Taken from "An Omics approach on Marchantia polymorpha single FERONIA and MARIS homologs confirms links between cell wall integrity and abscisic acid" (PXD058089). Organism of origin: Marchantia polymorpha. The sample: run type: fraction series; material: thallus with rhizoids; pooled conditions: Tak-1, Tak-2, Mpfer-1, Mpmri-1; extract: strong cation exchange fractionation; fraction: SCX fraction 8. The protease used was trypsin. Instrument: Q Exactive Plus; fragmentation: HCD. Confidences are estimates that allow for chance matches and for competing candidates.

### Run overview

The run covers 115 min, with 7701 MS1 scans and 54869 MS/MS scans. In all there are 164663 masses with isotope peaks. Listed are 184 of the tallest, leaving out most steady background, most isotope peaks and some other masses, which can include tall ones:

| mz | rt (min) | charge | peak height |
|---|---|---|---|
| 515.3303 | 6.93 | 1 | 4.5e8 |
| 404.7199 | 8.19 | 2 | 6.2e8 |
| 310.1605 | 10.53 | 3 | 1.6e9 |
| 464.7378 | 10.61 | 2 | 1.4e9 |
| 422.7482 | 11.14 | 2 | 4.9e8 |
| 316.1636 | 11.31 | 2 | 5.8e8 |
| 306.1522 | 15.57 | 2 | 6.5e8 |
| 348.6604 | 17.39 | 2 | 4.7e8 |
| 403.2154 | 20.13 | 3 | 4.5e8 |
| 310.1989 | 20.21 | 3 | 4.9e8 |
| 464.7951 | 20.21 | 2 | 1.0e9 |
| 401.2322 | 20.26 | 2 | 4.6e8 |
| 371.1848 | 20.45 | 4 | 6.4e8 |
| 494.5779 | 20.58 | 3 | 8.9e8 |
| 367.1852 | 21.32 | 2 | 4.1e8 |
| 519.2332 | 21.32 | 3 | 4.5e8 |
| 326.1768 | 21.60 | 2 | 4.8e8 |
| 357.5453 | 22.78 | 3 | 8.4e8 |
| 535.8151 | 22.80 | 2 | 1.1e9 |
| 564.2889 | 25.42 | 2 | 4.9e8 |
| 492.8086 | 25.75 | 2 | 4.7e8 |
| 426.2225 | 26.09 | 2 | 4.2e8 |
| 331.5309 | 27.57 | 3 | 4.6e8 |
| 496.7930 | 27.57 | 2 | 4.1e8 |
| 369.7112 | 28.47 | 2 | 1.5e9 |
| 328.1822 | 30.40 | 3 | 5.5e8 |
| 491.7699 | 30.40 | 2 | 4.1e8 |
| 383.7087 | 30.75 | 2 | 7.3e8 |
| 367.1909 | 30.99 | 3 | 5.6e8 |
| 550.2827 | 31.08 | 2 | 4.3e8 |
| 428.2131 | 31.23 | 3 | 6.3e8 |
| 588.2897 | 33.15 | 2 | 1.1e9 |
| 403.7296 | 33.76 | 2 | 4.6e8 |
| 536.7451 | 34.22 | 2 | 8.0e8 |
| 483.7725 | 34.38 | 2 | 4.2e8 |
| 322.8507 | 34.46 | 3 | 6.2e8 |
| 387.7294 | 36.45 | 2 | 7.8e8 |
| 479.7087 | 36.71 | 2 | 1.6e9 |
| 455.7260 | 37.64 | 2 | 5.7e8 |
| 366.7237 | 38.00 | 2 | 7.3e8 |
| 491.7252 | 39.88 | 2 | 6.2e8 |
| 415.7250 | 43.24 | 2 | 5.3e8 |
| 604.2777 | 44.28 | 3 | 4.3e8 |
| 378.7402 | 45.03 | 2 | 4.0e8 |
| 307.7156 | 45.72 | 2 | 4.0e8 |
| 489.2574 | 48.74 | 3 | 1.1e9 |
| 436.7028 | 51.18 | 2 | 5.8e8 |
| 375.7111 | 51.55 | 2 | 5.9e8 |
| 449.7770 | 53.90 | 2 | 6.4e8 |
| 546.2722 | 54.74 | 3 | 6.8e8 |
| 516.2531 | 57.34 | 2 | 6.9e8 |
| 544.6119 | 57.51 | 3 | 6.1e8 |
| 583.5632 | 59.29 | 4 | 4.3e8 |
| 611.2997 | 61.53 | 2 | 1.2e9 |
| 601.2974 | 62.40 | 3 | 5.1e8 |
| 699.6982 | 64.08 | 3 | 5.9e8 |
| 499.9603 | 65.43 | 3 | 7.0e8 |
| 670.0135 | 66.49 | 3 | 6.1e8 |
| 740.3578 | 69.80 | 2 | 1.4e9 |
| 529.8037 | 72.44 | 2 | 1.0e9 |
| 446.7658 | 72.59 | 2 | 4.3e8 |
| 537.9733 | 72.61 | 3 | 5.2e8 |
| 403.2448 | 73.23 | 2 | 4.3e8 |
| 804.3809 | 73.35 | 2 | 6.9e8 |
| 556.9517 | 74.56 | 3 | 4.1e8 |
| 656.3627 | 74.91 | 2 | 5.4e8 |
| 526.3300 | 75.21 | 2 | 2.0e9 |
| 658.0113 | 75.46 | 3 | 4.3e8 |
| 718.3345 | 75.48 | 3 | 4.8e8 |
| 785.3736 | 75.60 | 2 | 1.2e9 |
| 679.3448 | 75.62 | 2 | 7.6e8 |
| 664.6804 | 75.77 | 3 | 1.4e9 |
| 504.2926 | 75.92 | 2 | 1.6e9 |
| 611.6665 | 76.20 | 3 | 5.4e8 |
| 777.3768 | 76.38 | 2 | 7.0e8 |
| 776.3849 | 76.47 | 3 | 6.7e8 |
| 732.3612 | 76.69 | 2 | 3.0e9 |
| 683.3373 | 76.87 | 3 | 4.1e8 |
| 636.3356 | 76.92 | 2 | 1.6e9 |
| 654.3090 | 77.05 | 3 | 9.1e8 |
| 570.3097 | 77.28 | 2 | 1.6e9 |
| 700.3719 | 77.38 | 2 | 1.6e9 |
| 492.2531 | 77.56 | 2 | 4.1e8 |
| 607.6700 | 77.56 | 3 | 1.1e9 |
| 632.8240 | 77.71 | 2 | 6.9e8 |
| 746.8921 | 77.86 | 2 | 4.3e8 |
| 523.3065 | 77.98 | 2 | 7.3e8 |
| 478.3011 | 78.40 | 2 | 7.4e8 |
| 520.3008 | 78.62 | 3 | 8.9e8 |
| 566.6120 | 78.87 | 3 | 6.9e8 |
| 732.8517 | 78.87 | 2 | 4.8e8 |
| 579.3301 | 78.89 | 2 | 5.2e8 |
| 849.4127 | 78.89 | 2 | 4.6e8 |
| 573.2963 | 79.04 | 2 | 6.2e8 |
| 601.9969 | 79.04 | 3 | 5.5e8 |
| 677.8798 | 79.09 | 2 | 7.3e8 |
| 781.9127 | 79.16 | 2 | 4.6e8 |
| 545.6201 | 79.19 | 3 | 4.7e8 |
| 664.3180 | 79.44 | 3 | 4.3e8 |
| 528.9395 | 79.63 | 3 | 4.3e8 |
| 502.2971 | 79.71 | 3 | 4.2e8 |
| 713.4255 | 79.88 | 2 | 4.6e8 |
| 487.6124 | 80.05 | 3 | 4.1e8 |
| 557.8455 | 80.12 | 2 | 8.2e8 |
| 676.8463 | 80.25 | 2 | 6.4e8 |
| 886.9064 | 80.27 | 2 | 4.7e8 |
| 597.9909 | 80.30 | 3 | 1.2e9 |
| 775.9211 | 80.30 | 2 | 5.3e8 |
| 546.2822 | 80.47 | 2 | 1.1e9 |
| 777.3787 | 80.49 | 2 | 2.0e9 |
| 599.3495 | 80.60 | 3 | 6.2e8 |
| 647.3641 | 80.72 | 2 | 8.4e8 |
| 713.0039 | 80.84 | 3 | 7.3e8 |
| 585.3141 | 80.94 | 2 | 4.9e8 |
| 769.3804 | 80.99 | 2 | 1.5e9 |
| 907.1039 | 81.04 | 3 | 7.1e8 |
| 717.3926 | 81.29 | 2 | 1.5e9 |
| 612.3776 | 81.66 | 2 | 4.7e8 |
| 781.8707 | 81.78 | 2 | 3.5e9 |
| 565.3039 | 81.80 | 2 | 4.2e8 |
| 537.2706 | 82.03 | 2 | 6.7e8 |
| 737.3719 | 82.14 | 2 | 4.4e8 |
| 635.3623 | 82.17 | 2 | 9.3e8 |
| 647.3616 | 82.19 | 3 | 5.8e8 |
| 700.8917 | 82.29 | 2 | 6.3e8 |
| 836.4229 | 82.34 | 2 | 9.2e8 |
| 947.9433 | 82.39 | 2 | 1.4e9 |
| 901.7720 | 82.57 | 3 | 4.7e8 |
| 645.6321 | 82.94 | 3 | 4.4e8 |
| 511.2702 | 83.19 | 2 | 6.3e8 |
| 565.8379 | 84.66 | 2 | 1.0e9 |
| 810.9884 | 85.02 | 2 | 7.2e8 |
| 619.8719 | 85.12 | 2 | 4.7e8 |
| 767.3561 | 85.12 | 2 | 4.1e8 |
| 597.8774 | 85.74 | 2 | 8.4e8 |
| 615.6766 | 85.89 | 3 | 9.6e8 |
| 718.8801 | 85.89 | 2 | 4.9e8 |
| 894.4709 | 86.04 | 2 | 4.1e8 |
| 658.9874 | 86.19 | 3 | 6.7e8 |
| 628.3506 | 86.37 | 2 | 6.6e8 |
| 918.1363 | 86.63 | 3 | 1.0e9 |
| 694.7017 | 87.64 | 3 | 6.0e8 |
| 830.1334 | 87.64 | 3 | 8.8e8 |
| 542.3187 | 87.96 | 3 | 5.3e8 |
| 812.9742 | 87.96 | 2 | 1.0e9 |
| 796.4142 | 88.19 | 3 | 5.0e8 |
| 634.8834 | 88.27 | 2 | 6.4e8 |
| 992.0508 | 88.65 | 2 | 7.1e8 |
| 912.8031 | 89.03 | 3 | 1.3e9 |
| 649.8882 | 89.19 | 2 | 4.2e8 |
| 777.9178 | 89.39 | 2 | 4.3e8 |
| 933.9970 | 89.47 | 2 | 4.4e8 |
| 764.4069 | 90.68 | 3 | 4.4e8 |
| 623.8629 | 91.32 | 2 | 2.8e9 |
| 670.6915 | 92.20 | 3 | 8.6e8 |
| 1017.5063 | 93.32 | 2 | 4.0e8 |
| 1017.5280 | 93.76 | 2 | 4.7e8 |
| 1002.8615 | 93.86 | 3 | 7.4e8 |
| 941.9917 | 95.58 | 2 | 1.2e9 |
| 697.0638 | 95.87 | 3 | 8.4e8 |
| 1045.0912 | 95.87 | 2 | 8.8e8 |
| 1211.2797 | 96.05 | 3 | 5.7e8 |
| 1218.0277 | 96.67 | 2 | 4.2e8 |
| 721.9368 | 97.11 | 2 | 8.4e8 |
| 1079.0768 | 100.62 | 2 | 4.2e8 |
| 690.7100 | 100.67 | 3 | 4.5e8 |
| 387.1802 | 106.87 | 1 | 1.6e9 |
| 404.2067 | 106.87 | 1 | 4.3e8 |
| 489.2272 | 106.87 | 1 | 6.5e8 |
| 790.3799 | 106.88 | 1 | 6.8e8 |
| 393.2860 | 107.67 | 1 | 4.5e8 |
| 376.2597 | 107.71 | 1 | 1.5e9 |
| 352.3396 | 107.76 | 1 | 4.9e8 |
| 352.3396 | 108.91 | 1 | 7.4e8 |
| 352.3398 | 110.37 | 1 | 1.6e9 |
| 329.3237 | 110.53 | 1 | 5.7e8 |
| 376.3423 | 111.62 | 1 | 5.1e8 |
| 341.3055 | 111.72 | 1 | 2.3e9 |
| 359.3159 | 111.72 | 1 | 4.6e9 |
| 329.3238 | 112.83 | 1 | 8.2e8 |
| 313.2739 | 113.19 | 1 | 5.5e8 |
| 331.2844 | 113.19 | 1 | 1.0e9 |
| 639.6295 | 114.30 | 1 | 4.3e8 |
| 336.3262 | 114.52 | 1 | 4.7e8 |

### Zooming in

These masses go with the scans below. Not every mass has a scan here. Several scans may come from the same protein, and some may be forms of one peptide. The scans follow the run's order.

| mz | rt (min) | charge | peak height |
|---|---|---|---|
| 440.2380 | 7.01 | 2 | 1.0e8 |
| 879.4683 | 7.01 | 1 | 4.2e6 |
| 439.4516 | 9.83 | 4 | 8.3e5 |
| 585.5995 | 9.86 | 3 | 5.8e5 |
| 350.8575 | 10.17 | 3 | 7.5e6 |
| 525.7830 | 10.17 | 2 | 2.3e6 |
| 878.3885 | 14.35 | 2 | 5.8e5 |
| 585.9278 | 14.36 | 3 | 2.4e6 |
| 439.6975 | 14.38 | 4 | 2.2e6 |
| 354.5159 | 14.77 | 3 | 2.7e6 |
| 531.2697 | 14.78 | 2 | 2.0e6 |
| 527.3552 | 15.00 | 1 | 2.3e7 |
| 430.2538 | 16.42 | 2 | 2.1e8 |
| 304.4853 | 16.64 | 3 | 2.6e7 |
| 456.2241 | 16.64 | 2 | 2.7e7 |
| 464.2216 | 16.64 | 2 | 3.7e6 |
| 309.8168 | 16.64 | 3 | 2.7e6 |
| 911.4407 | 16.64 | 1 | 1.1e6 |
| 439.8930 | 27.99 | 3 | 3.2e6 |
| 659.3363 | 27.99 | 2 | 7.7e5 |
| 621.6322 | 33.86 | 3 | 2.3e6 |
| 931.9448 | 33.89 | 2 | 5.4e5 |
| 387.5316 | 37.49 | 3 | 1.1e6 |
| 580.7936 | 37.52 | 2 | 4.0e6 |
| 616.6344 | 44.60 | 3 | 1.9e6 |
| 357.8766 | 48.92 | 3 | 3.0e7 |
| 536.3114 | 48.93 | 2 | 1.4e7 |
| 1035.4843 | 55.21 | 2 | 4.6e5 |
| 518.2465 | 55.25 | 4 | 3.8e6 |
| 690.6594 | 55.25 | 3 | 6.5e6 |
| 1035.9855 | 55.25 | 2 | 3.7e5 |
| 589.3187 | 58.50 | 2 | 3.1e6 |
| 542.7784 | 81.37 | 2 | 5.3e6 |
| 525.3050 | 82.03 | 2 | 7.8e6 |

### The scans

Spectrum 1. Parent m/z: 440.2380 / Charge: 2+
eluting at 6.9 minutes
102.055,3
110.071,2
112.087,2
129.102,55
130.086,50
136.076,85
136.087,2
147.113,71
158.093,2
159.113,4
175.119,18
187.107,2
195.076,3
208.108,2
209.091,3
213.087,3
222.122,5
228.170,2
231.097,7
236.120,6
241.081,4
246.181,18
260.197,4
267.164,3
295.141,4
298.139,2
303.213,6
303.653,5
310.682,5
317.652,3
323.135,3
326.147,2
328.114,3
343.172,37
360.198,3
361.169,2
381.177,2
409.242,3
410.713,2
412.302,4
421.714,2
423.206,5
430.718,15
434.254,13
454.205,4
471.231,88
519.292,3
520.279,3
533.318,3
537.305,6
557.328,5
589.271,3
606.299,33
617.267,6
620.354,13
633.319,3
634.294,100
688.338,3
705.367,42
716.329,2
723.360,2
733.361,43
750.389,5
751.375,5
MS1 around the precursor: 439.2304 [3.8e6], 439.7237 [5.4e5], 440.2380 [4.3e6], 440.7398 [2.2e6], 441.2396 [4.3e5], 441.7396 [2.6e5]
Labelled peaks: 147.113 -> y1+, 246.181 -> y2+, 409.242 -> y3+, 537.305 -> y4+, 723.360 -> y6+, 343.172 -> b3+, 471.231 -> b4+, 236.120 -> b4++, 634.294 -> b5+, 317.652 -> b5++, 733.361 -> b6+, 129.102 -> y1-H2O+, 130.086 -> y1-NH3+, 228.170 -> y2-H2O+, 519.292 -> y4-H2O+, 520.279 -> y4-NH3+, 326.147 -> b3-NH3+, 454.205 -> b4-NH3+, 617.267 -> b5-NH3+, 716.329 -> b6-NH3+, 606.299 -> a5+, 705.367 -> a6+, 112.087 -> immonium R-NH3, 136.076 -> immonium Y
Candidate: RADQYVK (prob. 99%)
Source protein: Ribosomal protein L30 ferredoxin-like fold domain-containing protein (AXG93_4492s1460, A0A176W789)

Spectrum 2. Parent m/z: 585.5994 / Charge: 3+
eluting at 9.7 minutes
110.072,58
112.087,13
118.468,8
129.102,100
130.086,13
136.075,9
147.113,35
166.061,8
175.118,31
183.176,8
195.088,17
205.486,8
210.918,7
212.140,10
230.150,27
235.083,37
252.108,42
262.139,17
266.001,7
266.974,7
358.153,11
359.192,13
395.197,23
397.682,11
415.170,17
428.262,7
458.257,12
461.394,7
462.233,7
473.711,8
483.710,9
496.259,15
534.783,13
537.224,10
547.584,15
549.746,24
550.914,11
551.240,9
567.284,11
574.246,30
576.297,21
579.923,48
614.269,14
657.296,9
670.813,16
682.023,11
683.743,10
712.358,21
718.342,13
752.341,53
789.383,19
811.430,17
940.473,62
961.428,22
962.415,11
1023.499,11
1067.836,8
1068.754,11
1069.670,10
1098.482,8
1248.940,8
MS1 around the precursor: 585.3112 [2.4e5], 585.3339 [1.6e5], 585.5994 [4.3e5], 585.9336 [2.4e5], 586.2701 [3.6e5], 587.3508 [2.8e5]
Labelled peaks: 147.113 -> y1+, 262.139 -> y2+, 718.342 -> y6+, 789.383 -> y7+, 395.197 -> y7++, 961.428 -> y9+, 1098.482 -> y10+, 549.746 -> y10++, 614.269 -> y11++, 670.813 -> y12++, 752.341 -> y13++, 547.584 -> y14+++, 252.108 -> b2+, 415.170 -> b3+, 657.296 -> b5+, 397.682 -> b6++, 483.710 -> b8++, 129.102 -> y1-H2O+, 130.086 -> y1-NH3+, 235.083 -> b2-NH3+, 579.923 -> parent-NH3+++, 195.088 -> int. HG, 110.072 -> immonium H, 112.087 -> immonium R-NH3, 136.075 -> immonium Y
Candidate: NHYIEHGDAGNREDK (prob. 99%)
Source protein: Ribosomal protein L30 ferredoxin-like fold domain-containing protein (AXG93_4492s1460, A0A176W789)

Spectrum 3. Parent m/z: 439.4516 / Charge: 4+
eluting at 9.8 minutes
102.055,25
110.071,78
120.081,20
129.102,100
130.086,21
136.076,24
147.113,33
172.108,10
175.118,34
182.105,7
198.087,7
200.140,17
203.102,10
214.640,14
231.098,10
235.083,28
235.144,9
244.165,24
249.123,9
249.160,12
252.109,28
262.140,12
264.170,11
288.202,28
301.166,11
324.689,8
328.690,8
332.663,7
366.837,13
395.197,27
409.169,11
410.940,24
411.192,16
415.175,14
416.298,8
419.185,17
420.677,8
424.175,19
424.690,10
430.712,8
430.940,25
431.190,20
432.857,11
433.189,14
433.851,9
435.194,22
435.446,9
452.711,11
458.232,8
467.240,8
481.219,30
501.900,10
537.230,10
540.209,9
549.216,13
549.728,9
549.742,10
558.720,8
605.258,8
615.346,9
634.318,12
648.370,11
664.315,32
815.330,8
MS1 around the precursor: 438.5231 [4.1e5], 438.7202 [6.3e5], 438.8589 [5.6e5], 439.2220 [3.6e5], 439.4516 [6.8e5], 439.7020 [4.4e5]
Same neutral mass as scan 2, in a different charge state and at about the same time. The peaks in common include scan 2's b2+, b3+, y1+, y2+ and y7++.
Labelled peaks: 147.113 -> y1+, 262.140 -> y2+, 395.197 -> y7++, 452.711 -> y8++, 481.219 -> y9++, 366.837 -> y10+++, 501.900 -> y13+++, 410.940 -> y14++++, 252.109 -> b2+, 415.175 -> b3+, 129.102 -> y1-H2O+, 130.086 -> y1-NH3+, 235.083 -> b2-NH3+, 435.194 -> parent-NH3++++, 102.055 -> immonium E, 110.071 -> immonium H, 136.076 -> immonium Y, 411.192 -> y14++++ 13C, 435.446 -> parent-NH3++++ 13C
Candidate: NHYIEHGDAGNREDK (prob. 99%)
Source protein: Ribosomal protein L30 ferredoxin-like fold domain-containing protein (AXG93_4492s1460, A0A176W789)

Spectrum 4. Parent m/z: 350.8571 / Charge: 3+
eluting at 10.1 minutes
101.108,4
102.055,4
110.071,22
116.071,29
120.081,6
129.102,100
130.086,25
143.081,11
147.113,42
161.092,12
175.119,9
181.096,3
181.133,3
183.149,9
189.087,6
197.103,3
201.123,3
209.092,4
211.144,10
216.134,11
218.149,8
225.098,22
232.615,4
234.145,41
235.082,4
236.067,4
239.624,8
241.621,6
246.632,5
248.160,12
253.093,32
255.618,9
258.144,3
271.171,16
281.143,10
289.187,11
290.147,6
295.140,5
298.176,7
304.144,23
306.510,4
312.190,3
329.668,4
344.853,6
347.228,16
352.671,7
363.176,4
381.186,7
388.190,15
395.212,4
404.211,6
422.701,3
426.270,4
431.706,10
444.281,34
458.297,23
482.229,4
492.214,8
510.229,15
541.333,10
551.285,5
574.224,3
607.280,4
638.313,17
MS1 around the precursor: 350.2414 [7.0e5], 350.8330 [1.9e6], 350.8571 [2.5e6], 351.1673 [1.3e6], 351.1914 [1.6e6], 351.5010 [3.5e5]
Labelled peaks: 147.113 -> y1+, 234.145 -> y2+, 347.228 -> y3+, 444.281 -> y4+, 541.333 -> y5+, 271.171 -> y5++, 253.093 -> b2+, 381.186 -> b3+, 510.229 -> b4+, 255.618 -> b4++, 607.280 -> b5+, 304.144 -> b5++, 352.671 -> b6++, 129.102 -> y1-H2O+, 130.086 -> y1-NH3+, 216.134 -> y2-H2O+, 426.270 -> y4-H2O+, 235.082 -> b2-H2O+, 363.176 -> b3-H2O+, 492.214 -> b4-H2O+, 295.140 -> b5-H2O++, 225.098 -> a2+, 344.853 -> parent-H2O+++, 183.149 -> int. PL-CO, 201.123 -> int. LS, 211.144 -> int. PL, 258.144 -> int. KE, 298.176 -> int. PLS, 101.108 -> immonium K, 102.055 -> immonium E, 110.071 -> immonium H
Candidate: DHKEPPLSK (prob. 99%)
Source protein: EF-hand domain-containing protein (AXG93_4201s1330, A0A176WD80)
Probable second peptide in the scan: STSHSFDAAK, 3+, precursor 350.83. Ions: 189.087 -> b2+, 218.149 -> y2+, 289.187 -> y3+, 404.211 -> y4+, 551.285 -> y5+, 638.313 -> y6+

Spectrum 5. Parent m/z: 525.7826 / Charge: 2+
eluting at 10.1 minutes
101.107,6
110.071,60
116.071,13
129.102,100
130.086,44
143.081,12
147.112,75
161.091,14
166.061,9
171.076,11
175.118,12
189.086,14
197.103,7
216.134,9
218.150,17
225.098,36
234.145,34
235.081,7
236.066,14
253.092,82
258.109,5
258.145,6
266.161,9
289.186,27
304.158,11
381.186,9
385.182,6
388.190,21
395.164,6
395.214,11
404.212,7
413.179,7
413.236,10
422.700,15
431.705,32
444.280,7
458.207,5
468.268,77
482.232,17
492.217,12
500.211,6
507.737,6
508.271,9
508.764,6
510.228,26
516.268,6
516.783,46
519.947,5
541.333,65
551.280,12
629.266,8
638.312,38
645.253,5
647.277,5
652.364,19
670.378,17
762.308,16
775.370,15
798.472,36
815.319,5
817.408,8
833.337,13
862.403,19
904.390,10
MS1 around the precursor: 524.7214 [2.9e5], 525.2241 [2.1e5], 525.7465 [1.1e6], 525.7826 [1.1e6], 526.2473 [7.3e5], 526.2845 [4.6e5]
Same neutral mass as scan 4, at another charge and at about the same time. Shared peaks include scan 4's b2+, b3+, b4+, y1+, y2+, y4+ and y5+.
Labelled peaks: 147.112 -> y1+, 234.145 -> y2+, 444.280 -> y4+, 541.333 -> y5+, 670.378 -> y6+, 798.472 -> y7+, 468.268 -> y8++, 253.092 -> b2+, 381.186 -> b3+, 510.228 -> b4+, 817.408 -> b7+, 129.102 -> y1-H2O+, 130.086 -> y1-NH3+, 216.134 -> y2-H2O+, 652.364 -> y6-H2O+, 235.081 -> b2-H2O+, 492.217 -> b4-H2O+, 225.098 -> a2+, 482.232 -> a4+, 516.783 -> parent-H2O++, 258.145 -> int. KE, 266.161 -> int. HK, 101.107 -> immonium K, 110.071 -> immonium H
Candidate: DHKEPPLSK (prob. 99%)
Source protein: EF-hand domain-containing protein (AXG93_4201s1330, A0A176WD80)
Probable second peptide in the scan: STSHSFDAAK, 2+, precursor 525.75. Ions: 189.086 -> b2+, 218.150 -> y2+, 289.186 -> y3+, 404.212 -> y4+, 413.179 -> b4+, 500.211 -> b5+, 551.280 -> y5+, 638.312 -> y6+, 647.277 -> b6+, 762.308 -> b7+, 775.370 -> y7+, 833.337 -> b8+, 862.403 -> y8+

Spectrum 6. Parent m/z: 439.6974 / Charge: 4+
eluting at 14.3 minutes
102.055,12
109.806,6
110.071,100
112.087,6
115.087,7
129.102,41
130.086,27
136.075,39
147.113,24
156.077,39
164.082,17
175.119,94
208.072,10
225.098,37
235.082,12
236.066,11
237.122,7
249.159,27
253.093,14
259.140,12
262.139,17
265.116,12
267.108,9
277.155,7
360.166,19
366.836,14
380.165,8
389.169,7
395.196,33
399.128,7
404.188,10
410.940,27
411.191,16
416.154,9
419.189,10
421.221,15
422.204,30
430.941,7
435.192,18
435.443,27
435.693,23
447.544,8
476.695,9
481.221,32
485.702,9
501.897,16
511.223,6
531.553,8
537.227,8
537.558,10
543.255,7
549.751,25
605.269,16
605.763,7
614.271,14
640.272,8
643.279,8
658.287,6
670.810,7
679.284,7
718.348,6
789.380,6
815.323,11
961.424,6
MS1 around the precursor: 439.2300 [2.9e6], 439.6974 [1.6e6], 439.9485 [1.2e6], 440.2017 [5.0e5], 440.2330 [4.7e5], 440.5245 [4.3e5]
Against scan 3, the neutral mass is about 0.98 Da heavier. Shared peaks include that scan's y1+, y2+, y7++, y9++, y10+++, y13+++ and y14++++. Moved by the same mass: scan 3's b2+ to 253.093, b3+ to 416.154.
Labelled peaks: 147.113 -> y1+, 262.139 -> y2+, 718.348 -> y6+, 789.380 -> y7+, 395.196 -> y7++, 961.424 -> y9+, 481.221 -> y9++, 549.751 -> y10++, 366.836 -> y10+++, 614.271 -> y11++, 670.810 -> y12++, 447.544 -> y12+++, 501.897 -> y13+++, 410.940 -> y14++++, 253.093 -> b2+, 416.154 -> b3+, 658.287 -> b5+, 537.227 -> b14+++, 129.102 -> y1-H2O+, 130.086 -> y1-NH3+, 605.269 -> y11-H2O++, 605.763 -> y11-NH3++, 235.082 -> b2-H2O+, 236.066 -> b2-NH3+, 399.128 -> b3-NH3+, 511.223 -> b4-H2O+, 640.272 -> b5-H2O+, 389.169 -> b6-H2O++, 225.098 -> a2+, 435.192 -> parent-H2O++++, 435.443 -> parent-NH3++++, 249.159 -> int. YI-CO, 267.108 -> int. EH, 277.155 -> int. YI, 543.255 -> int. HYIE, 102.055 -> immonium E, 110.071 -> immonium H, 112.087 -> immonium R-NH3, 136.075 -> immonium Y, 411.191 -> y14++++ 13C, 435.693 -> parent-NH3++++ 13C, 537.558 -> b14+++ 13C
Candidate: N[+0.9840]HYIEHGDAGNREDK (prob. 98%)
Source protein: Ribosomal protein L30 ferredoxin-like fold domain-containing protein (AXG93_4492s1460, A0A176W789)

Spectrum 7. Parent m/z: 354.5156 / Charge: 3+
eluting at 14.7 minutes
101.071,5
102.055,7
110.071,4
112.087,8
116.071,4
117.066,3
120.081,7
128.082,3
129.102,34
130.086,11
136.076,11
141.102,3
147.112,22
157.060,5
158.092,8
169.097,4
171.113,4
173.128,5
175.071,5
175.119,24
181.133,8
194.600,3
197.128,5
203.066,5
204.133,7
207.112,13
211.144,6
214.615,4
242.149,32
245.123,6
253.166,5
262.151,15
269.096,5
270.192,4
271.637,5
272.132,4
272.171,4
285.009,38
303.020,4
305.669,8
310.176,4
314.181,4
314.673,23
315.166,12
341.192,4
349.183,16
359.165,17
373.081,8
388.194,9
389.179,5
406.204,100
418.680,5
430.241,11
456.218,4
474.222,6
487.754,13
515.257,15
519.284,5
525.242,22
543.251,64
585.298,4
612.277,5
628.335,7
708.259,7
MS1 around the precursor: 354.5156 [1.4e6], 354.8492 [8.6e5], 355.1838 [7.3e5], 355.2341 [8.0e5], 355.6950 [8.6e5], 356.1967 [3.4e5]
Labelled peaks: 175.119 -> y1+, 262.151 -> y2+, 349.183 -> y3+, 406.204 -> y4+, 519.284 -> y5+, 430.241 -> y8++, 487.754 -> y9++, 203.066 -> b2+, 359.165 -> b3+, 456.218 -> b4+, 543.251 -> b5+, 272.132 -> b5++, 158.092 -> y1-NH3+, 245.123 -> y2-NH3+, 388.194 -> y4-H2O+, 389.179 -> y4-NH3+, 194.600 -> y4-H2O++, 525.242 -> b5-H2O+, 175.071 -> a2+, 515.257 -> a5+, 171.113 -> int. IG, 341.192 -> int. RPS, 112.087 -> immonium R-NH3
Candidate: SDRPSIGSSR (prob. 99%)
Source protein: EF-hand domain-containing protein (AXG93_4201s1330, A0A176WD80)

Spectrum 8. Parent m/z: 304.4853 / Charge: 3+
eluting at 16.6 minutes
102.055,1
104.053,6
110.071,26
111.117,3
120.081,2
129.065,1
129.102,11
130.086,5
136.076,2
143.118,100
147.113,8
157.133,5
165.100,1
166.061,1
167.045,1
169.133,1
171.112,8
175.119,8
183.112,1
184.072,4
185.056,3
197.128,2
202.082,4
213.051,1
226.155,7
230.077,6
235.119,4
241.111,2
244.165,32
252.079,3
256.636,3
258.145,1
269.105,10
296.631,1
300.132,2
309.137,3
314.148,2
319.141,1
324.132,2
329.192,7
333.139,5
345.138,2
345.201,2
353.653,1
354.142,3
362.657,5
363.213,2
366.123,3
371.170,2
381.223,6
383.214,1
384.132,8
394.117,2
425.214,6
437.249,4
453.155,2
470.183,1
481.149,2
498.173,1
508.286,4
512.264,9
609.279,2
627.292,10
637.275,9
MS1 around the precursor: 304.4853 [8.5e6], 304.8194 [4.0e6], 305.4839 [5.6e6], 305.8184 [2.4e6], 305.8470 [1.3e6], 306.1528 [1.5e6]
Labelled peaks: 147.113 -> y1+, 244.165 -> y2+, 381.223 -> y3+, 512.264 -> y4+, 256.636 -> y4++, 627.292 -> y5+, 314.148 -> y5++, 371.170 -> y6++, 171.112 -> b2+, 129.102 -> y1-H2O+, 130.086 -> y1-NH3+, 226.155 -> y2-H2O+, 363.213 -> y3-H2O+, 609.279 -> y5-H2O+, 362.657 -> y6-NH3++, 143.118 -> a2+, 202.082 -> int. ND-CO, 230.077 -> int. ND, 235.119 -> int. HP, 241.111 -> int. MH-CO, 269.105 -> int. MH, 384.132 -> int. DMH, 498.173 -> int. NDMH, 104.053 -> immonium M, 110.071 -> immonium H
Candidate: GINDMHPK (prob. 99%)
Source protein: Ribosomal protein L30 ferredoxin-like fold domain-containing protein (AXG93_4492s1460, A0A176W789)

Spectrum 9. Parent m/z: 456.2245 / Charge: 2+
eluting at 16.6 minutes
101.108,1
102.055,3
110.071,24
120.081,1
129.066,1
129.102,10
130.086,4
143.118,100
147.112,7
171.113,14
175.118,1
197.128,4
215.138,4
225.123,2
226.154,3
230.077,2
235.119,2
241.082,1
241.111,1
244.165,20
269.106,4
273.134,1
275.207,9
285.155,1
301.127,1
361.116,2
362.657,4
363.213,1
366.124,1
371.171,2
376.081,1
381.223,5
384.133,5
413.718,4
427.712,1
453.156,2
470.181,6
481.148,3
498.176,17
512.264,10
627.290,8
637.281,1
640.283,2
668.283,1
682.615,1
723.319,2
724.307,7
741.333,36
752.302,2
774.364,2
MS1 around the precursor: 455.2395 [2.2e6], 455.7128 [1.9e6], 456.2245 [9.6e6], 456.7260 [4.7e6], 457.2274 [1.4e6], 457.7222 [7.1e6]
The same neutral mass as scan 8, in a different charge state and at about the same time. Shared peaks include scan 8's b2+, y1+, y2+, y3+, y4+, y5+ and y6++.
Labelled peaks: 147.112 -> y1+, 244.165 -> y2+, 381.223 -> y3+, 512.264 -> y4+, 627.290 -> y5+, 741.333 -> y6+, 371.171 -> y6++, 427.712 -> y7++, 171.113 -> b2+, 285.155 -> b3+, 668.283 -> b6+, 129.102 -> y1-H2O+, 130.086 -> y1-NH3+, 226.154 -> y2-H2O+, 363.213 -> y3-H2O+, 723.319 -> y6-H2O+, 724.307 -> y6-NH3+, 362.657 -> y6-NH3++, 143.118 -> a2+, 640.283 -> a6+, 230.077 -> int. ND, 235.119 -> int. HP, 241.111 -> int. MH-CO, 269.106 -> int. MH, 361.116 -> int. NDM, 384.133 -> int. DMH, 498.176 -> int. NDMH, 101.108 -> immonium K, 110.071 -> immonium H
Candidate: GINDMHPK (prob. 99%)
Source protein: Ribosomal protein L30 ferredoxin-like fold domain-containing protein (AXG93_4492s1460, A0A176W789)

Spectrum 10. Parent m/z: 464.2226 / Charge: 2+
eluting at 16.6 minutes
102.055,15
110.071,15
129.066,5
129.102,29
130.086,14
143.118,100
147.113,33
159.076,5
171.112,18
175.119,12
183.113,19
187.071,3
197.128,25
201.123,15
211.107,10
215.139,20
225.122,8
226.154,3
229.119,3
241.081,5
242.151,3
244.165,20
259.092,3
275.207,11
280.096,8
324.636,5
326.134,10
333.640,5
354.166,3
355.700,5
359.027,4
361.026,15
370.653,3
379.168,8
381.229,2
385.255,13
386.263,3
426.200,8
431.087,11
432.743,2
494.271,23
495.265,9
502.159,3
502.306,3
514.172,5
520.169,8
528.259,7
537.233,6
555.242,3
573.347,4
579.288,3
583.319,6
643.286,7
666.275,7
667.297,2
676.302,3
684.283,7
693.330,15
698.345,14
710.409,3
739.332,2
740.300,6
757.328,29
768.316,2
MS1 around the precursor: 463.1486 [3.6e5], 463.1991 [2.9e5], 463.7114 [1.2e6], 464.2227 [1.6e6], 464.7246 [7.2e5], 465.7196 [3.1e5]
Compared with scan 9, the neutral mass is about 16.00 Da heavier. Shared peaks include that scan's b2+, y1+ and y2+. Moved by the same mass, divided by the ion's charge: that scan's y4+ to 528.259, y5+ to 643.286, y6+ to 757.328, y6++ to 379.168.
Labelled peaks: 147.113 -> y1+, 244.165 -> y2+, 528.259 -> y4+, 643.286 -> y5+, 757.328 -> y6+, 379.168 -> y6++, 171.112 -> b2+, 129.102 -> y1-H2O+, 130.086 -> y1-NH3+, 226.154 -> y2-H2O+, 579.288 -> y5-CH4SO+, 693.330 -> y6-CH4SO+, 740.300 -> y6-NH3+, 370.653 -> y6-NH3++, 333.640 -> b6-H2O++, 143.118 -> a2+, 514.172 -> int. NDM[+15.9949]H, 110.071 -> immonium H
Candidate: GINDM[+15.9949]HPK (prob. 99%)
Source protein: Ribosomal protein L30 ferredoxin-like fold domain-containing protein (AXG93_4492s1460, A0A176W789)

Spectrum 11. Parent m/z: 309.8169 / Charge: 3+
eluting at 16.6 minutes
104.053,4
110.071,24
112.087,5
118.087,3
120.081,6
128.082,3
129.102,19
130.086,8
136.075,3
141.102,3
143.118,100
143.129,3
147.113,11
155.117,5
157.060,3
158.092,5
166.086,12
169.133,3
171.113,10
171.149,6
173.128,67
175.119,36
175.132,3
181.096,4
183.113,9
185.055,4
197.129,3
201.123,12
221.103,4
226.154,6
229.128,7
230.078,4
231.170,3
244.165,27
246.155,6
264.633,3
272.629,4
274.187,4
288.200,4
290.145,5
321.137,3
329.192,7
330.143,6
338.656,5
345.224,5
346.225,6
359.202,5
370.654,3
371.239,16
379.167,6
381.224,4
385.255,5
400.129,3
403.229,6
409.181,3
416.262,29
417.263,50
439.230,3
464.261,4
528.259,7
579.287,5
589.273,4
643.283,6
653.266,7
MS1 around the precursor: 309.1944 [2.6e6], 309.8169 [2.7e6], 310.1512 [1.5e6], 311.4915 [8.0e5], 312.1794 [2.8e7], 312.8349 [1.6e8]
The same neutral mass as scan 10, at another charge and at about the same time. Recurring here: that scan's b2+, y1+, y2+, y4+, y5+ and y6++.
Labelled peaks: 147.113 -> y1+, 244.165 -> y2+, 381.224 -> y3+, 528.259 -> y4+, 264.633 -> y4++, 643.283 -> y5+, 379.167 -> y6++, 171.113 -> b2+, 129.102 -> y1-H2O+, 130.086 -> y1-NH3+, 226.154 -> y2-H2O+, 464.261 -> y4-CH4SO+, 579.287 -> y5-CH4SO+, 370.654 -> y6-NH3++, 143.118 -> a2+, 400.129 -> int. DM[+15.9949]H, 104.053 -> immonium M, 110.071 -> immonium H
Candidate: GINDM[+15.9949]HPK (prob. 99%)
Source protein: Ribosomal protein L30 ferredoxin-like fold domain-containing protein (AXG93_4492s1460, A0A176W789)

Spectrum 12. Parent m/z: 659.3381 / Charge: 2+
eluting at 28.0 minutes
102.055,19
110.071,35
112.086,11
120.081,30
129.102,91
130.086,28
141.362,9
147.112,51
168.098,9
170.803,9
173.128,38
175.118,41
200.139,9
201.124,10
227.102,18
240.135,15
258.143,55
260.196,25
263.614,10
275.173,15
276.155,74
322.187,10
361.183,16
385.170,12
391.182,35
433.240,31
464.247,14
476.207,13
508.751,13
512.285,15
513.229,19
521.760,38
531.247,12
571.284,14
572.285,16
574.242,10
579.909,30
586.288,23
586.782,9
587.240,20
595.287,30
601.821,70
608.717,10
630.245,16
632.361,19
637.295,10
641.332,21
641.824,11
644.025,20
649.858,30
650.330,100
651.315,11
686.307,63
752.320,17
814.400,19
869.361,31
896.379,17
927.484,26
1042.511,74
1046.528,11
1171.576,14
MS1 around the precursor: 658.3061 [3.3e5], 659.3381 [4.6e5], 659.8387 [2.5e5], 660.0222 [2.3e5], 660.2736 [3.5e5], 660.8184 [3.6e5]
Labelled peaks: 147.112 -> y1+, 276.155 -> y2+, 391.182 -> y3+, 632.361 -> y5+, 1046.528 -> y9+, 601.821 -> y10++, 571.284 -> b5+, 686.307 -> b6+, 814.400 -> b7+, 927.484 -> b8+, 464.247 -> b8++, 1042.511 -> b9+, 521.760 -> b9++, 1171.576 -> b10+, 586.288 -> b10++, 129.102 -> y1-H2O+, 130.086 -> y1-NH3+, 258.143 -> y2-H2O+, 650.330 -> parent-H2O++, 102.055 -> immonium E, 112.086 -> immonium R-NH3
Candidate: DRGLEDKIDEK (prob. 99%)
Source protein: EF-hand domain-containing protein (AXG93_4201s1330, A0A176WD80)

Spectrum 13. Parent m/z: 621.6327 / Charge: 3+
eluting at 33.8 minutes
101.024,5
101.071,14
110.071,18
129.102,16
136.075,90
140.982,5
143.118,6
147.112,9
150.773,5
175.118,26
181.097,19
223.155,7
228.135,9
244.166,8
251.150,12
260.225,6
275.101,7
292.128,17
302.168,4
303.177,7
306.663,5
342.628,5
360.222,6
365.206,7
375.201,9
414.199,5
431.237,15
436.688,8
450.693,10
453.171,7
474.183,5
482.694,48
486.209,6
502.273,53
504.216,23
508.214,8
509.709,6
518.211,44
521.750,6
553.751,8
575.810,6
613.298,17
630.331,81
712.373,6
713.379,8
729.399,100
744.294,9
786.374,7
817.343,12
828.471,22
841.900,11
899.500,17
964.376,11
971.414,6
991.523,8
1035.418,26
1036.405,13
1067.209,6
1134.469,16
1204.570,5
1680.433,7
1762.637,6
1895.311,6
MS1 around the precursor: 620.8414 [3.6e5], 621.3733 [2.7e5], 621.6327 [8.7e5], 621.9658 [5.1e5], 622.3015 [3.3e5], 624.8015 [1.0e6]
Labelled peaks: 175.118 -> y1+, 303.177 -> y2+, 431.237 -> y3+, 502.273 -> y4+, 630.331 -> y5+, 729.399 -> y6+, 365.206 -> y6++, 828.471 -> y7+, 899.500 -> y8+, 786.374 -> y14++, 292.128 -> b2+, 817.343 -> b7+, 964.376 -> b8+, 482.694 -> b8++, 1035.418 -> b9+, 518.211 -> b9++, 1134.469 -> b10+, 613.298 -> y5-NH3+, 712.373 -> y6-NH3+, 841.900 -> y15-NH3++, 275.101 -> b2-NH3+, 474.183 -> b8-NH3++, 971.414 -> b9-CH4SO+, 228.135 -> int. VQ, 101.071 -> immonium Q, 110.071 -> immonium H, 136.075 -> immonium Y
Candidate: YQETHSAM[+15.9949]AVVQAQQR (prob. 99%)
Source protein: EF-hand domain-containing protein (AXG93_4201s1330, A0A176WD80)

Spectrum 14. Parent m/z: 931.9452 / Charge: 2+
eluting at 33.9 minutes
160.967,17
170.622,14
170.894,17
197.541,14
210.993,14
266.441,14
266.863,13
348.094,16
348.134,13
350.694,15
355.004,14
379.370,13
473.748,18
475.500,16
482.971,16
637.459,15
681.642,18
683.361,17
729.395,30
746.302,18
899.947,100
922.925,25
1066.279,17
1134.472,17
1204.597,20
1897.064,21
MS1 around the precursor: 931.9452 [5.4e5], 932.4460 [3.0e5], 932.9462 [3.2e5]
Labelled peaks: 729.395 -> y6+, 1204.597 -> y11+, 746.302 -> b6+, 1134.472 -> b10+, 899.947 -> parent-CH4SO++, 922.925 -> parent-H2O++
Candidate: YQETHSAM[+15.9949]AVVQAQQR (prob. 60%)
Source protein: EF-hand domain-containing protein (AXG93_4201s1330, A0A176WD80), if the peptide is right

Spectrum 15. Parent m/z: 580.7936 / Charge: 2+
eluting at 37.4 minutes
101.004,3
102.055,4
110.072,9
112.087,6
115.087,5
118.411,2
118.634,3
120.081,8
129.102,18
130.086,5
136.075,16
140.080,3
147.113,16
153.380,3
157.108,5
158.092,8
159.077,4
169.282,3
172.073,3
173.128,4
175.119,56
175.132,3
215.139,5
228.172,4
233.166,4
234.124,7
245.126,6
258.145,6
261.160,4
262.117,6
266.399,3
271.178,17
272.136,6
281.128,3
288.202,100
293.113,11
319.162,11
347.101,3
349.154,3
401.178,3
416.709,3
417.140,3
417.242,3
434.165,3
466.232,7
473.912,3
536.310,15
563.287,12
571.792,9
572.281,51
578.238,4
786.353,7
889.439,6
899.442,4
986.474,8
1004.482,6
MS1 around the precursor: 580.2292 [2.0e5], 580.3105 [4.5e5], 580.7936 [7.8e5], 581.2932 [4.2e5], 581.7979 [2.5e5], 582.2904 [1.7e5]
Labelled peaks: 175.119 -> y1+, 889.439 -> y7+, 1004.482 -> y8+, 272.136 -> b2+, 401.178 -> b3+, 786.353 -> b6+, 899.442 -> b7+, 986.474 -> b8+, 157.108 -> y1-H2O+, 158.092 -> y1-NH3+, 245.126 -> y2-NH3+, 349.154 -> b5-H2O++, 571.792 -> parent-H2O++, 572.281 -> parent-NH3++, 102.055 -> immonium E, 112.087 -> immonium R-NH3
Candidate: RDEQWALSR (prob. 99%)
Source protein: Ribosomal protein L30 ferredoxin-like fold domain-containing protein (AXG93_4492s1460, A0A176W789)

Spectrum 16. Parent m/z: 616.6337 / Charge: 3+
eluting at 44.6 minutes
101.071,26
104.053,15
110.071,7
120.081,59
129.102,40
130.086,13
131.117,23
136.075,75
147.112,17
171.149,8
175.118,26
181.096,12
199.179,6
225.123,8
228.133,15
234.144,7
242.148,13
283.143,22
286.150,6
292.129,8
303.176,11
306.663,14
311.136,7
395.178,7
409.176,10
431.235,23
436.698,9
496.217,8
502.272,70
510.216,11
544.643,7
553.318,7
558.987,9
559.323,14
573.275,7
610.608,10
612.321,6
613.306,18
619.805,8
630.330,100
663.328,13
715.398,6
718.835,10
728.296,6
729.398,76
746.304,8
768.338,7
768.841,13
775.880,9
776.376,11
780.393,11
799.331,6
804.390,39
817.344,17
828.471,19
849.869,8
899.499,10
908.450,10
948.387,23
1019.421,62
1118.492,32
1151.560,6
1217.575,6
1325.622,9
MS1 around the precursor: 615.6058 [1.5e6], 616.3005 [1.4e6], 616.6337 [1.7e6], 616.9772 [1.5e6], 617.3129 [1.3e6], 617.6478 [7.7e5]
Labelled peaks: 175.118 -> y1+, 303.176 -> y2+, 431.235 -> y3+, 502.272 -> y4+, 630.330 -> y5+, 729.398 -> y6+, 828.471 -> y7+, 899.499 -> y8+, 292.129 -> b2+, 746.304 -> b6+, 817.344 -> b7+, 409.176 -> b7++, 948.387 -> b8+, 1019.421 -> b9+, 510.216 -> b9++, 1118.492 -> b10+, 286.150 -> y2-NH3+, 613.306 -> y5-NH3+, 728.296 -> b6-H2O+, 799.331 -> b7-H2O+, 228.133 -> int. VQ, 496.217 -> int. QETH, 101.071 -> immonium Q, 104.053 -> immonium M, 110.071 -> immonium H, 136.075 -> immonium Y
Candidate: YQETHSAMAVVQAQQR picked at isotope +1 (prob. 99%)
Source protein: EF-hand domain-containing protein (AXG93_4201s1330, A0A176WD80)

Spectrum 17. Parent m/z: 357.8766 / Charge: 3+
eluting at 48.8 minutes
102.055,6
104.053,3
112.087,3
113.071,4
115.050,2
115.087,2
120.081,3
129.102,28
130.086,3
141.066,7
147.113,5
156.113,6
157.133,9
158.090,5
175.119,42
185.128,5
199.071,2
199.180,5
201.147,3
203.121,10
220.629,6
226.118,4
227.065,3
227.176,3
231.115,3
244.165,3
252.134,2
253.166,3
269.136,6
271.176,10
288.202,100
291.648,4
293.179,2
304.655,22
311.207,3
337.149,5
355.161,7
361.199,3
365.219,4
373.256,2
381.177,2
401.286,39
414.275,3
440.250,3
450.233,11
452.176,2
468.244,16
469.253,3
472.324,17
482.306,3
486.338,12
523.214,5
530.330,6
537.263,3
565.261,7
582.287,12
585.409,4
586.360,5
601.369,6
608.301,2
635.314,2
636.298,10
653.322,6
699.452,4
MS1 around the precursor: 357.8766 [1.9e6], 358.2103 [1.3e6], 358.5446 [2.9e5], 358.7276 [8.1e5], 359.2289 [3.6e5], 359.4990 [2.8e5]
Labelled peaks: 175.119 -> y1+, 288.202 -> y2+, 401.286 -> y3+, 201.147 -> y3++, 472.324 -> y4+, 586.360 -> y5+, 699.452 -> y6+, 414.275 -> y7++, 158.090 -> y1-NH3+, 271.176 -> y2-NH3+, 227.065 -> b2-H2O+, 355.161 -> b3-H2O+, 468.244 -> b4-H2O+, 582.287 -> b5-H2O+, 291.648 -> b5-H2O++, 653.322 -> b6-H2O+, 440.250 -> b8-H2O++, 102.055 -> a1+, 157.133 -> int. AL-CO, 185.128 -> int. AL, 199.180 -> int. LI-CO, 227.176 -> int. LI, 112.087 -> immonium R-NH3
Candidate: EDKLNALIR (prob. 99%)
Source protein: Ribosomal protein L30 ferredoxin-like fold domain-containing protein (AXG93_4492s1460, A0A176W789)

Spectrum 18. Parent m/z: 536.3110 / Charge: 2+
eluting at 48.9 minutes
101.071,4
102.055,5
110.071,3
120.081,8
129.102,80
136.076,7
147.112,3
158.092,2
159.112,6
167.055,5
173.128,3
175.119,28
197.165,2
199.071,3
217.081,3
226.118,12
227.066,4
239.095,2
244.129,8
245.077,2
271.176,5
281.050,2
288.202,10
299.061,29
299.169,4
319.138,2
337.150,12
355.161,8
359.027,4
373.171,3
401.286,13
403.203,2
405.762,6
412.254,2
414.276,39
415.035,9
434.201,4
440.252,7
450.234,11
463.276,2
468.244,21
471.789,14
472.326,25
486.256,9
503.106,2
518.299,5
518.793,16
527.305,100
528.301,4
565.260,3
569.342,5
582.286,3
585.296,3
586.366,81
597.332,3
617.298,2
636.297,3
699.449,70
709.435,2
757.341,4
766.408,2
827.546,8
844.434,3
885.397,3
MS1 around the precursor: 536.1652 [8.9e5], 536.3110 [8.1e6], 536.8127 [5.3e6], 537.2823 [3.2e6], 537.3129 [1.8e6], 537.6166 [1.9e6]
The same neutral mass as scan 17, in a different charge state and at about the same time. The peaks in common include that scan's y1+, y2+, y3+, y4+, y5+, y6+ and y7++.
Labelled peaks: 175.119 -> y1+, 288.202 -> y2+, 401.286 -> y3+, 472.326 -> y4+, 586.366 -> y5+, 699.449 -> y6+, 827.546 -> y7+, 414.276 -> y7++, 471.789 -> y8++, 245.077 -> b2+, 373.171 -> b3+, 486.256 -> b4+, 158.092 -> y1-NH3+, 271.176 -> y2-NH3+, 569.342 -> y5-NH3+, 405.762 -> y7-NH3++, 463.276 -> y8-NH3++, 227.066 -> b2-H2O+, 355.161 -> b3-H2O+, 468.244 -> b4-H2O+, 582.286 -> b5-H2O+, 766.408 -> b7-H2O+, 440.252 -> b8-H2O++, 102.055 -> a1+, 217.081 -> a2+, 527.305 -> parent-H2O++, 244.129 -> int. DK, 299.169 -> int. LNA, 412.254 -> int. LNAL
Candidate: EDKLNALIR (prob. 99%)
Source protein: Ribosomal protein L30 ferredoxin-like fold domain-containing protein (AXG93_4492s1460, A0A176W789)

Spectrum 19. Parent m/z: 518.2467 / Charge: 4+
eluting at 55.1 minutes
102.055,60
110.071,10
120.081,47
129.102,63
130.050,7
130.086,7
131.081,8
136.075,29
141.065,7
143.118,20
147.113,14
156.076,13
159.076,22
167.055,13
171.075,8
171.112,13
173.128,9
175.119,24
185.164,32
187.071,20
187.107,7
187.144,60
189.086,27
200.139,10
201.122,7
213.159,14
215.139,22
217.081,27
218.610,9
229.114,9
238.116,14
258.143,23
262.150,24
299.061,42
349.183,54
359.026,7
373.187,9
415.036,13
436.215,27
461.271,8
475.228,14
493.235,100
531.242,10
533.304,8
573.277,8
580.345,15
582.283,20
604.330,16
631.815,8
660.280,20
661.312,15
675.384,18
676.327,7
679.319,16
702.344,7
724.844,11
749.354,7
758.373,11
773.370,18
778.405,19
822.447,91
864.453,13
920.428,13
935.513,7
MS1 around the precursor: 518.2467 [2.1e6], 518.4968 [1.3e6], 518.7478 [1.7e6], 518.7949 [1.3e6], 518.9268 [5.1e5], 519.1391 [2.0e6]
Labelled peaks: 175.119 -> y1+, 262.150 -> y2+, 349.183 -> y3+, 436.215 -> y4+, 218.610 -> y4++, 493.235 -> y5+, 217.081 -> b2+, 531.242 -> b5+, 660.280 -> b6+, 773.370 -> b7+, 920.428 -> b8+, 582.283 -> b10++, 631.815 -> b11++, 724.844 -> b13++, 475.228 -> y5-H2O+, 238.116 -> y5-H2O++, 573.277 -> b10-H2O++, 189.086 -> a2+, 102.055 -> immonium E, 120.081 -> immonium F
Candidate: SEAKDEIFKDVEGEGSSSR (prob. 99%)
Source protein: EF-hand domain-containing protein (AXG93_4201s1330, A0A176WD80)

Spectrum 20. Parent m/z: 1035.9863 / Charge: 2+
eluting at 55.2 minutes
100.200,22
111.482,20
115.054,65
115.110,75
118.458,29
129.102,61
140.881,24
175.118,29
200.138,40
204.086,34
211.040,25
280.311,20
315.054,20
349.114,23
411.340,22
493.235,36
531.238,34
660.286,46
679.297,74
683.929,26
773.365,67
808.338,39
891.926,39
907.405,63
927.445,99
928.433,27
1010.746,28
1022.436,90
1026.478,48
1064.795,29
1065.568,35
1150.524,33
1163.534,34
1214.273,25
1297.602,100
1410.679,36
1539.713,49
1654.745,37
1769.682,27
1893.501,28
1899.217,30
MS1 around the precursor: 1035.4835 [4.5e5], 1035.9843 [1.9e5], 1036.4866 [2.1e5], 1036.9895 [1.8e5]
Labelled peaks: 175.118 -> y1+, 493.235 -> y5+, 679.297 -> y7+, 808.338 -> y8+, 907.405 -> y9+, 1022.436 -> y10+, 1150.524 -> y11+, 1297.602 -> y12+, 1410.679 -> y13+, 1539.713 -> y14+, 1654.745 -> y15+, 891.926 -> y16++, 927.445 -> y17++, 531.238 -> b5+, 660.286 -> b6+, 773.365 -> b7+, 1026.478 -> parent-H2O++, 200.138 -> int. AK
Candidate: SEAKDEIFKDVEGEGSSSR picked at isotope +1 (prob. 99%)
Source protein: EF-hand domain-containing protein (AXG93_4201s1330, A0A176WD80)

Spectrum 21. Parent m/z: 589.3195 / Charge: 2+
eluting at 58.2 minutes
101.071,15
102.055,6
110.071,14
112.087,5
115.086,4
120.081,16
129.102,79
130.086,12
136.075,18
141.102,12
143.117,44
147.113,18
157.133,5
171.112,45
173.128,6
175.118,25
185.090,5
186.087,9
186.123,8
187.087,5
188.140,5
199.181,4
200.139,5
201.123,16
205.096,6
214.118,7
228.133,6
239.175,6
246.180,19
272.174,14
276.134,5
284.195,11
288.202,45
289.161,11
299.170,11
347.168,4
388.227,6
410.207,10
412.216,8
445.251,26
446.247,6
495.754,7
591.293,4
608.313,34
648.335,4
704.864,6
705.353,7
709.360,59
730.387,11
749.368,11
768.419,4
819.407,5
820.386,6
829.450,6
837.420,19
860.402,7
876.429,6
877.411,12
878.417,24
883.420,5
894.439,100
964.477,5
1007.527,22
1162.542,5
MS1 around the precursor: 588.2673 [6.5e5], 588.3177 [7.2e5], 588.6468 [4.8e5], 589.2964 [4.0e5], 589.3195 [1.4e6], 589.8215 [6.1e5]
Labelled peaks: 175.118 -> y1+, 289.161 -> y2+, 388.227 -> y3+, 445.251 -> y4+, 608.313 -> y5+, 709.360 -> y6+, 837.420 -> y7+, 894.439 -> y8+, 1007.527 -> y9+, 171.112 -> b2+, 284.195 -> b3+, 819.407 -> y7-H2O+, 820.386 -> y7-NH3+, 410.207 -> y7-H2O++, 876.429 -> y8-H2O+, 877.411 -> y8-NH3+, 495.754 -> y9-NH3++, 143.117 -> a2+, 186.087 -> int. GQ, 186.123 -> int. VN-CO, 214.118 -> int. VN, 299.170 -> int. LGQ, 101.071 -> immonium Q, 112.087 -> immonium R-NH3, 136.075 -> immonium Y
Candidate: GLLGQTYGVNR (prob. 99%)
Source protein: EF-hand domain-containing protein (AXG93_4201s1330, A0A176WD80)

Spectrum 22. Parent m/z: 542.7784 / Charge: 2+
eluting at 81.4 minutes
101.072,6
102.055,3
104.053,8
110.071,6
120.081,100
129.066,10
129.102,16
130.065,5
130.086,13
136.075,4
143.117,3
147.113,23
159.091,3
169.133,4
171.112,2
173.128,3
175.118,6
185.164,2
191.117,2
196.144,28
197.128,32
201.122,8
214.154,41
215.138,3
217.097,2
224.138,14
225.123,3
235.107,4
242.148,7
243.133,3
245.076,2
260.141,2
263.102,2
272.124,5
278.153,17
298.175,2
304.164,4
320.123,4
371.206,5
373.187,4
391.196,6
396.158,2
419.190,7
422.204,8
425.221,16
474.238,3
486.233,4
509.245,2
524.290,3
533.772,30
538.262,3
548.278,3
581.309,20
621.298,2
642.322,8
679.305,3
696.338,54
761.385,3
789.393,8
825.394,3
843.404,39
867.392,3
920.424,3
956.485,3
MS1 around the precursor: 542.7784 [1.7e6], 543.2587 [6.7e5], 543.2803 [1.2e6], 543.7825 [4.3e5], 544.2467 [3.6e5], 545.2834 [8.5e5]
Labelled peaks: 147.113 -> y1+, 278.153 -> y2+, 425.221 -> y3+, 524.290 -> y4+, 581.309 -> y5+, 696.338 -> y6+, 843.404 -> y7+, 422.204 -> y7++, 956.485 -> y8+, 242.148 -> b2+, 129.102 -> y1-H2O+, 130.086 -> y1-NH3+, 260.141 -> y2-H2O+, 679.305 -> y6-NH3+, 224.138 -> b2-H2O+, 225.123 -> b2-NH3+, 371.206 -> b3-H2O+, 486.233 -> b4-H2O+, 642.322 -> b6-H2O+, 789.393 -> b7-H2O+, 920.424 -> b8-H2O+, 101.072 -> a1+, 214.154 -> a2+, 533.772 -> parent-H2O++, 235.107 -> int. FN[+0.9840]-CO, 263.102 -> int. FN[+0.9840], 272.124 -> int. N[+0.9840]GV, 304.164 -> int. GVF, 320.123 -> int. FN[+0.9840]G, 419.190 -> int. FN[+0.9840]GV, 104.053 -> immonium M, 120.081 -> immonium F
Candidate: QIFN[+0.9840]GVFMK (prob. 99%)
Source protein: Ribosomal protein L30 ferredoxin-like fold domain-containing protein (AXG93_4492s1460, A0A176W789)

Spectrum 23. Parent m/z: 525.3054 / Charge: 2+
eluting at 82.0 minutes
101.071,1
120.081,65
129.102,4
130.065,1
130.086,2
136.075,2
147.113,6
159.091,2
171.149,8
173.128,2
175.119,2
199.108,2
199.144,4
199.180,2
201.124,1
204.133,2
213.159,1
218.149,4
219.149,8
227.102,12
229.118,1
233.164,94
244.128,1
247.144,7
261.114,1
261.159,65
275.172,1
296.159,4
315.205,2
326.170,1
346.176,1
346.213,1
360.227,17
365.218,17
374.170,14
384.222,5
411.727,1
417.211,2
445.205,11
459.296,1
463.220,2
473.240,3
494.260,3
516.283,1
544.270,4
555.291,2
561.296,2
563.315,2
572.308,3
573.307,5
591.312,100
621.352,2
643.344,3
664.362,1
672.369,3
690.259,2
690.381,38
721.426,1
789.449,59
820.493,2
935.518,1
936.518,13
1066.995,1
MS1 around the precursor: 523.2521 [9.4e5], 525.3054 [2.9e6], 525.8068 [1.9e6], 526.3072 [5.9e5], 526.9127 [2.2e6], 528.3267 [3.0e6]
Labelled peaks: 147.113 -> y1+, 218.149 -> y2+, 365.218 -> y3+, 494.260 -> y4+, 591.312 -> y5+, 296.159 -> y5++, 690.381 -> y6+, 789.449 -> y7+, 936.518 -> y8+, 261.159 -> b2+, 360.227 -> b3+, 459.296 -> b4+, 129.102 -> y1-H2O+, 130.086 -> y1-NH3+, 201.124 -> y2-NH3+, 573.307 -> y5-H2O+, 672.369 -> y6-H2O+, 233.164 -> a2+, 171.149 -> int. VV-CO, 199.108 -> int. PE-CO, 199.144 -> int. VV, 219.149 -> int. FV-CO, 227.102 -> int. PE, 247.144 -> int. FV, 326.170 -> int. VPE, 346.213 -> int. FVV, 374.170 -> int. PEF, 445.205 -> int. PEFA, 473.240 -> int. VPEF, 120.081 -> immonium F
Candidate: LFVVPEFAK (prob. 99%)
Source protein: EF-hand domain-containing protein (AXG93_4201s1330, A0A176WD80)

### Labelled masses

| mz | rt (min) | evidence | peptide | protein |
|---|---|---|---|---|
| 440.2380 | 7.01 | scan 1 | RADQYVK | Ribosomal protein L30 ferredoxin-like fold domain-containing protein (A0A176W789) |
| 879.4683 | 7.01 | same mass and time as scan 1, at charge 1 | RADQYVK | Ribosomal protein L30 ferredoxin-like fold domain-containing protein (A0A176W789) |
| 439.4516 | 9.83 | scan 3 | NHYIEHGDAGNREDK | Ribosomal protein L30 ferredoxin-like fold domain-containing protein (A0A176W789) |
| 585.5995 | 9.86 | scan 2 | NHYIEHGDAGNREDK | Ribosomal protein L30 ferredoxin-like fold domain-containing protein (A0A176W789) |
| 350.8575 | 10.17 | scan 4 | DHKEPPLSK | EF-hand domain-containing protein (A0A176WD80) |
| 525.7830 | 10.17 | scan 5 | DHKEPPLSK | EF-hand domain-containing protein (A0A176WD80) |
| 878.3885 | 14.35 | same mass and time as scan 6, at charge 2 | N[+0.9840]HYIEHGDAGNREDK | Ribosomal protein L30 ferredoxin-like fold domain-containing protein (A0A176W789) |
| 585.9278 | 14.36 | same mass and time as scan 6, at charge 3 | N[+0.9840]HYIEHGDAGNREDK | Ribosomal protein L30 ferredoxin-like fold domain-containing protein (A0A176W789) |
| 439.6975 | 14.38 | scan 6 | N[+0.9840]HYIEHGDAGNREDK | Ribosomal protein L30 ferredoxin-like fold domain-containing protein (A0A176W789) |
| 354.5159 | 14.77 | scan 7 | SDRPSIGSSR | EF-hand domain-containing protein (A0A176WD80) |
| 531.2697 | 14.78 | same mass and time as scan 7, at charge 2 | SDRPSIGSSR | EF-hand domain-containing protein (A0A176WD80) |
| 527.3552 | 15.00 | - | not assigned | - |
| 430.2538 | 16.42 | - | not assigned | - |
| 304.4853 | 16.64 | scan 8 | GINDMHPK | Ribosomal protein L30 ferredoxin-like fold domain-containing protein (A0A176W789) |
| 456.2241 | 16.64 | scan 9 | GINDMHPK | Ribosomal protein L30 ferredoxin-like fold domain-containing protein (A0A176W789) |
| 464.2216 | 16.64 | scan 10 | GINDM[+15.9949]HPK | Ribosomal protein L30 ferredoxin-like fold domain-containing protein (A0A176W789) |
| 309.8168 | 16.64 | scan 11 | GINDM[+15.9949]HPK | Ribosomal protein L30 ferredoxin-like fold domain-containing protein (A0A176W789) |
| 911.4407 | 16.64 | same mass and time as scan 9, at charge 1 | GINDMHPK | Ribosomal protein L30 ferredoxin-like fold domain-containing protein (A0A176W789) |
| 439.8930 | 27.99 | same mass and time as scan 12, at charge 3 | DRGLEDKIDEK | EF-hand domain-containing protein (A0A176WD80) |
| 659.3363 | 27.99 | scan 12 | DRGLEDKIDEK | EF-hand domain-containing protein (A0A176WD80) |
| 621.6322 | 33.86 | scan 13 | YQETHSAM[+15.9949]AVVQAQQR | EF-hand domain-containing protein (A0A176WD80) |
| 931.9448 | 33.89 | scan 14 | YQETHSAM[+15.9949]AVVQAQQR (uncertain) | EF-hand domain-containing protein (A0A176WD80), if the peptide is right |
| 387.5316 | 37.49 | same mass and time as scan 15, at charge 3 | RDEQWALSR | Ribosomal protein L30 ferredoxin-like fold domain-containing protein (A0A176W789) |
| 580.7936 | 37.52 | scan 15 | RDEQWALSR | Ribosomal protein L30 ferredoxin-like fold domain-containing protein (A0A176W789) |
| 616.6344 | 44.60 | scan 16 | YQETHSAMAVVQAQQR picked at isotope +1 | EF-hand domain-containing protein (A0A176WD80) |
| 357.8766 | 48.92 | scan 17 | EDKLNALIR | Ribosomal protein L30 ferredoxin-like fold domain-containing protein (A0A176W789) |
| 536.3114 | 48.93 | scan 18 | EDKLNALIR | Ribosomal protein L30 ferredoxin-like fold domain-containing protein (A0A176W789) |
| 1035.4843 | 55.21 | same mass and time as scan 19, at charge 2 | SEAKDEIFKDVEGEGSSSR | EF-hand domain-containing protein (A0A176WD80) |
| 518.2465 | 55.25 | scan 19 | SEAKDEIFKDVEGEGSSSR | EF-hand domain-containing protein (A0A176WD80) |
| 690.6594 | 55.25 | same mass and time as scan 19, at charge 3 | SEAKDEIFKDVEGEGSSSR | EF-hand domain-containing protein (A0A176WD80) |
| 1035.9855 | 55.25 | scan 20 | SEAKDEIFKDVEGEGSSSR picked at isotope +1 | EF-hand domain-containing protein (A0A176WD80) |
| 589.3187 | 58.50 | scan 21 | GLLGQTYGVNR | EF-hand domain-containing protein (A0A176WD80) |
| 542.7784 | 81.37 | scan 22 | QIFN[+0.9840]GVFMK | Ribosomal protein L30 ferredoxin-like fold domain-containing protein (A0A176W789) |
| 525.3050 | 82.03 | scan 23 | LFVVPEFAK | EF-hand domain-containing protein (A0A176WD80) |

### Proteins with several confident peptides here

- Scans 1, 2, 3, 6, 8, 9, 10, 11, 15, 17, 18 and 22: 6 peptides of Ribosomal protein L30 ferredoxin-like fold domain-containing protein (AXG93_4492s1460, A0A176W789). These scans cover residues 21-29, 50-56, 94-101, 113-121 and 222-242 of its 245 residues.
- Scans 4, 5, 7, 12, 13, 16, 19, 20, 21 and 23: 7 peptides of EF-hand domain-containing protein (AXG93_4201s1330, A0A176WD80). These scans cover residues 331-346, 426-436, 527-536, 599-607, 663-671, 1041-1059 and 1212-1222 of its 1302 residues. Scan 14 may belong here too.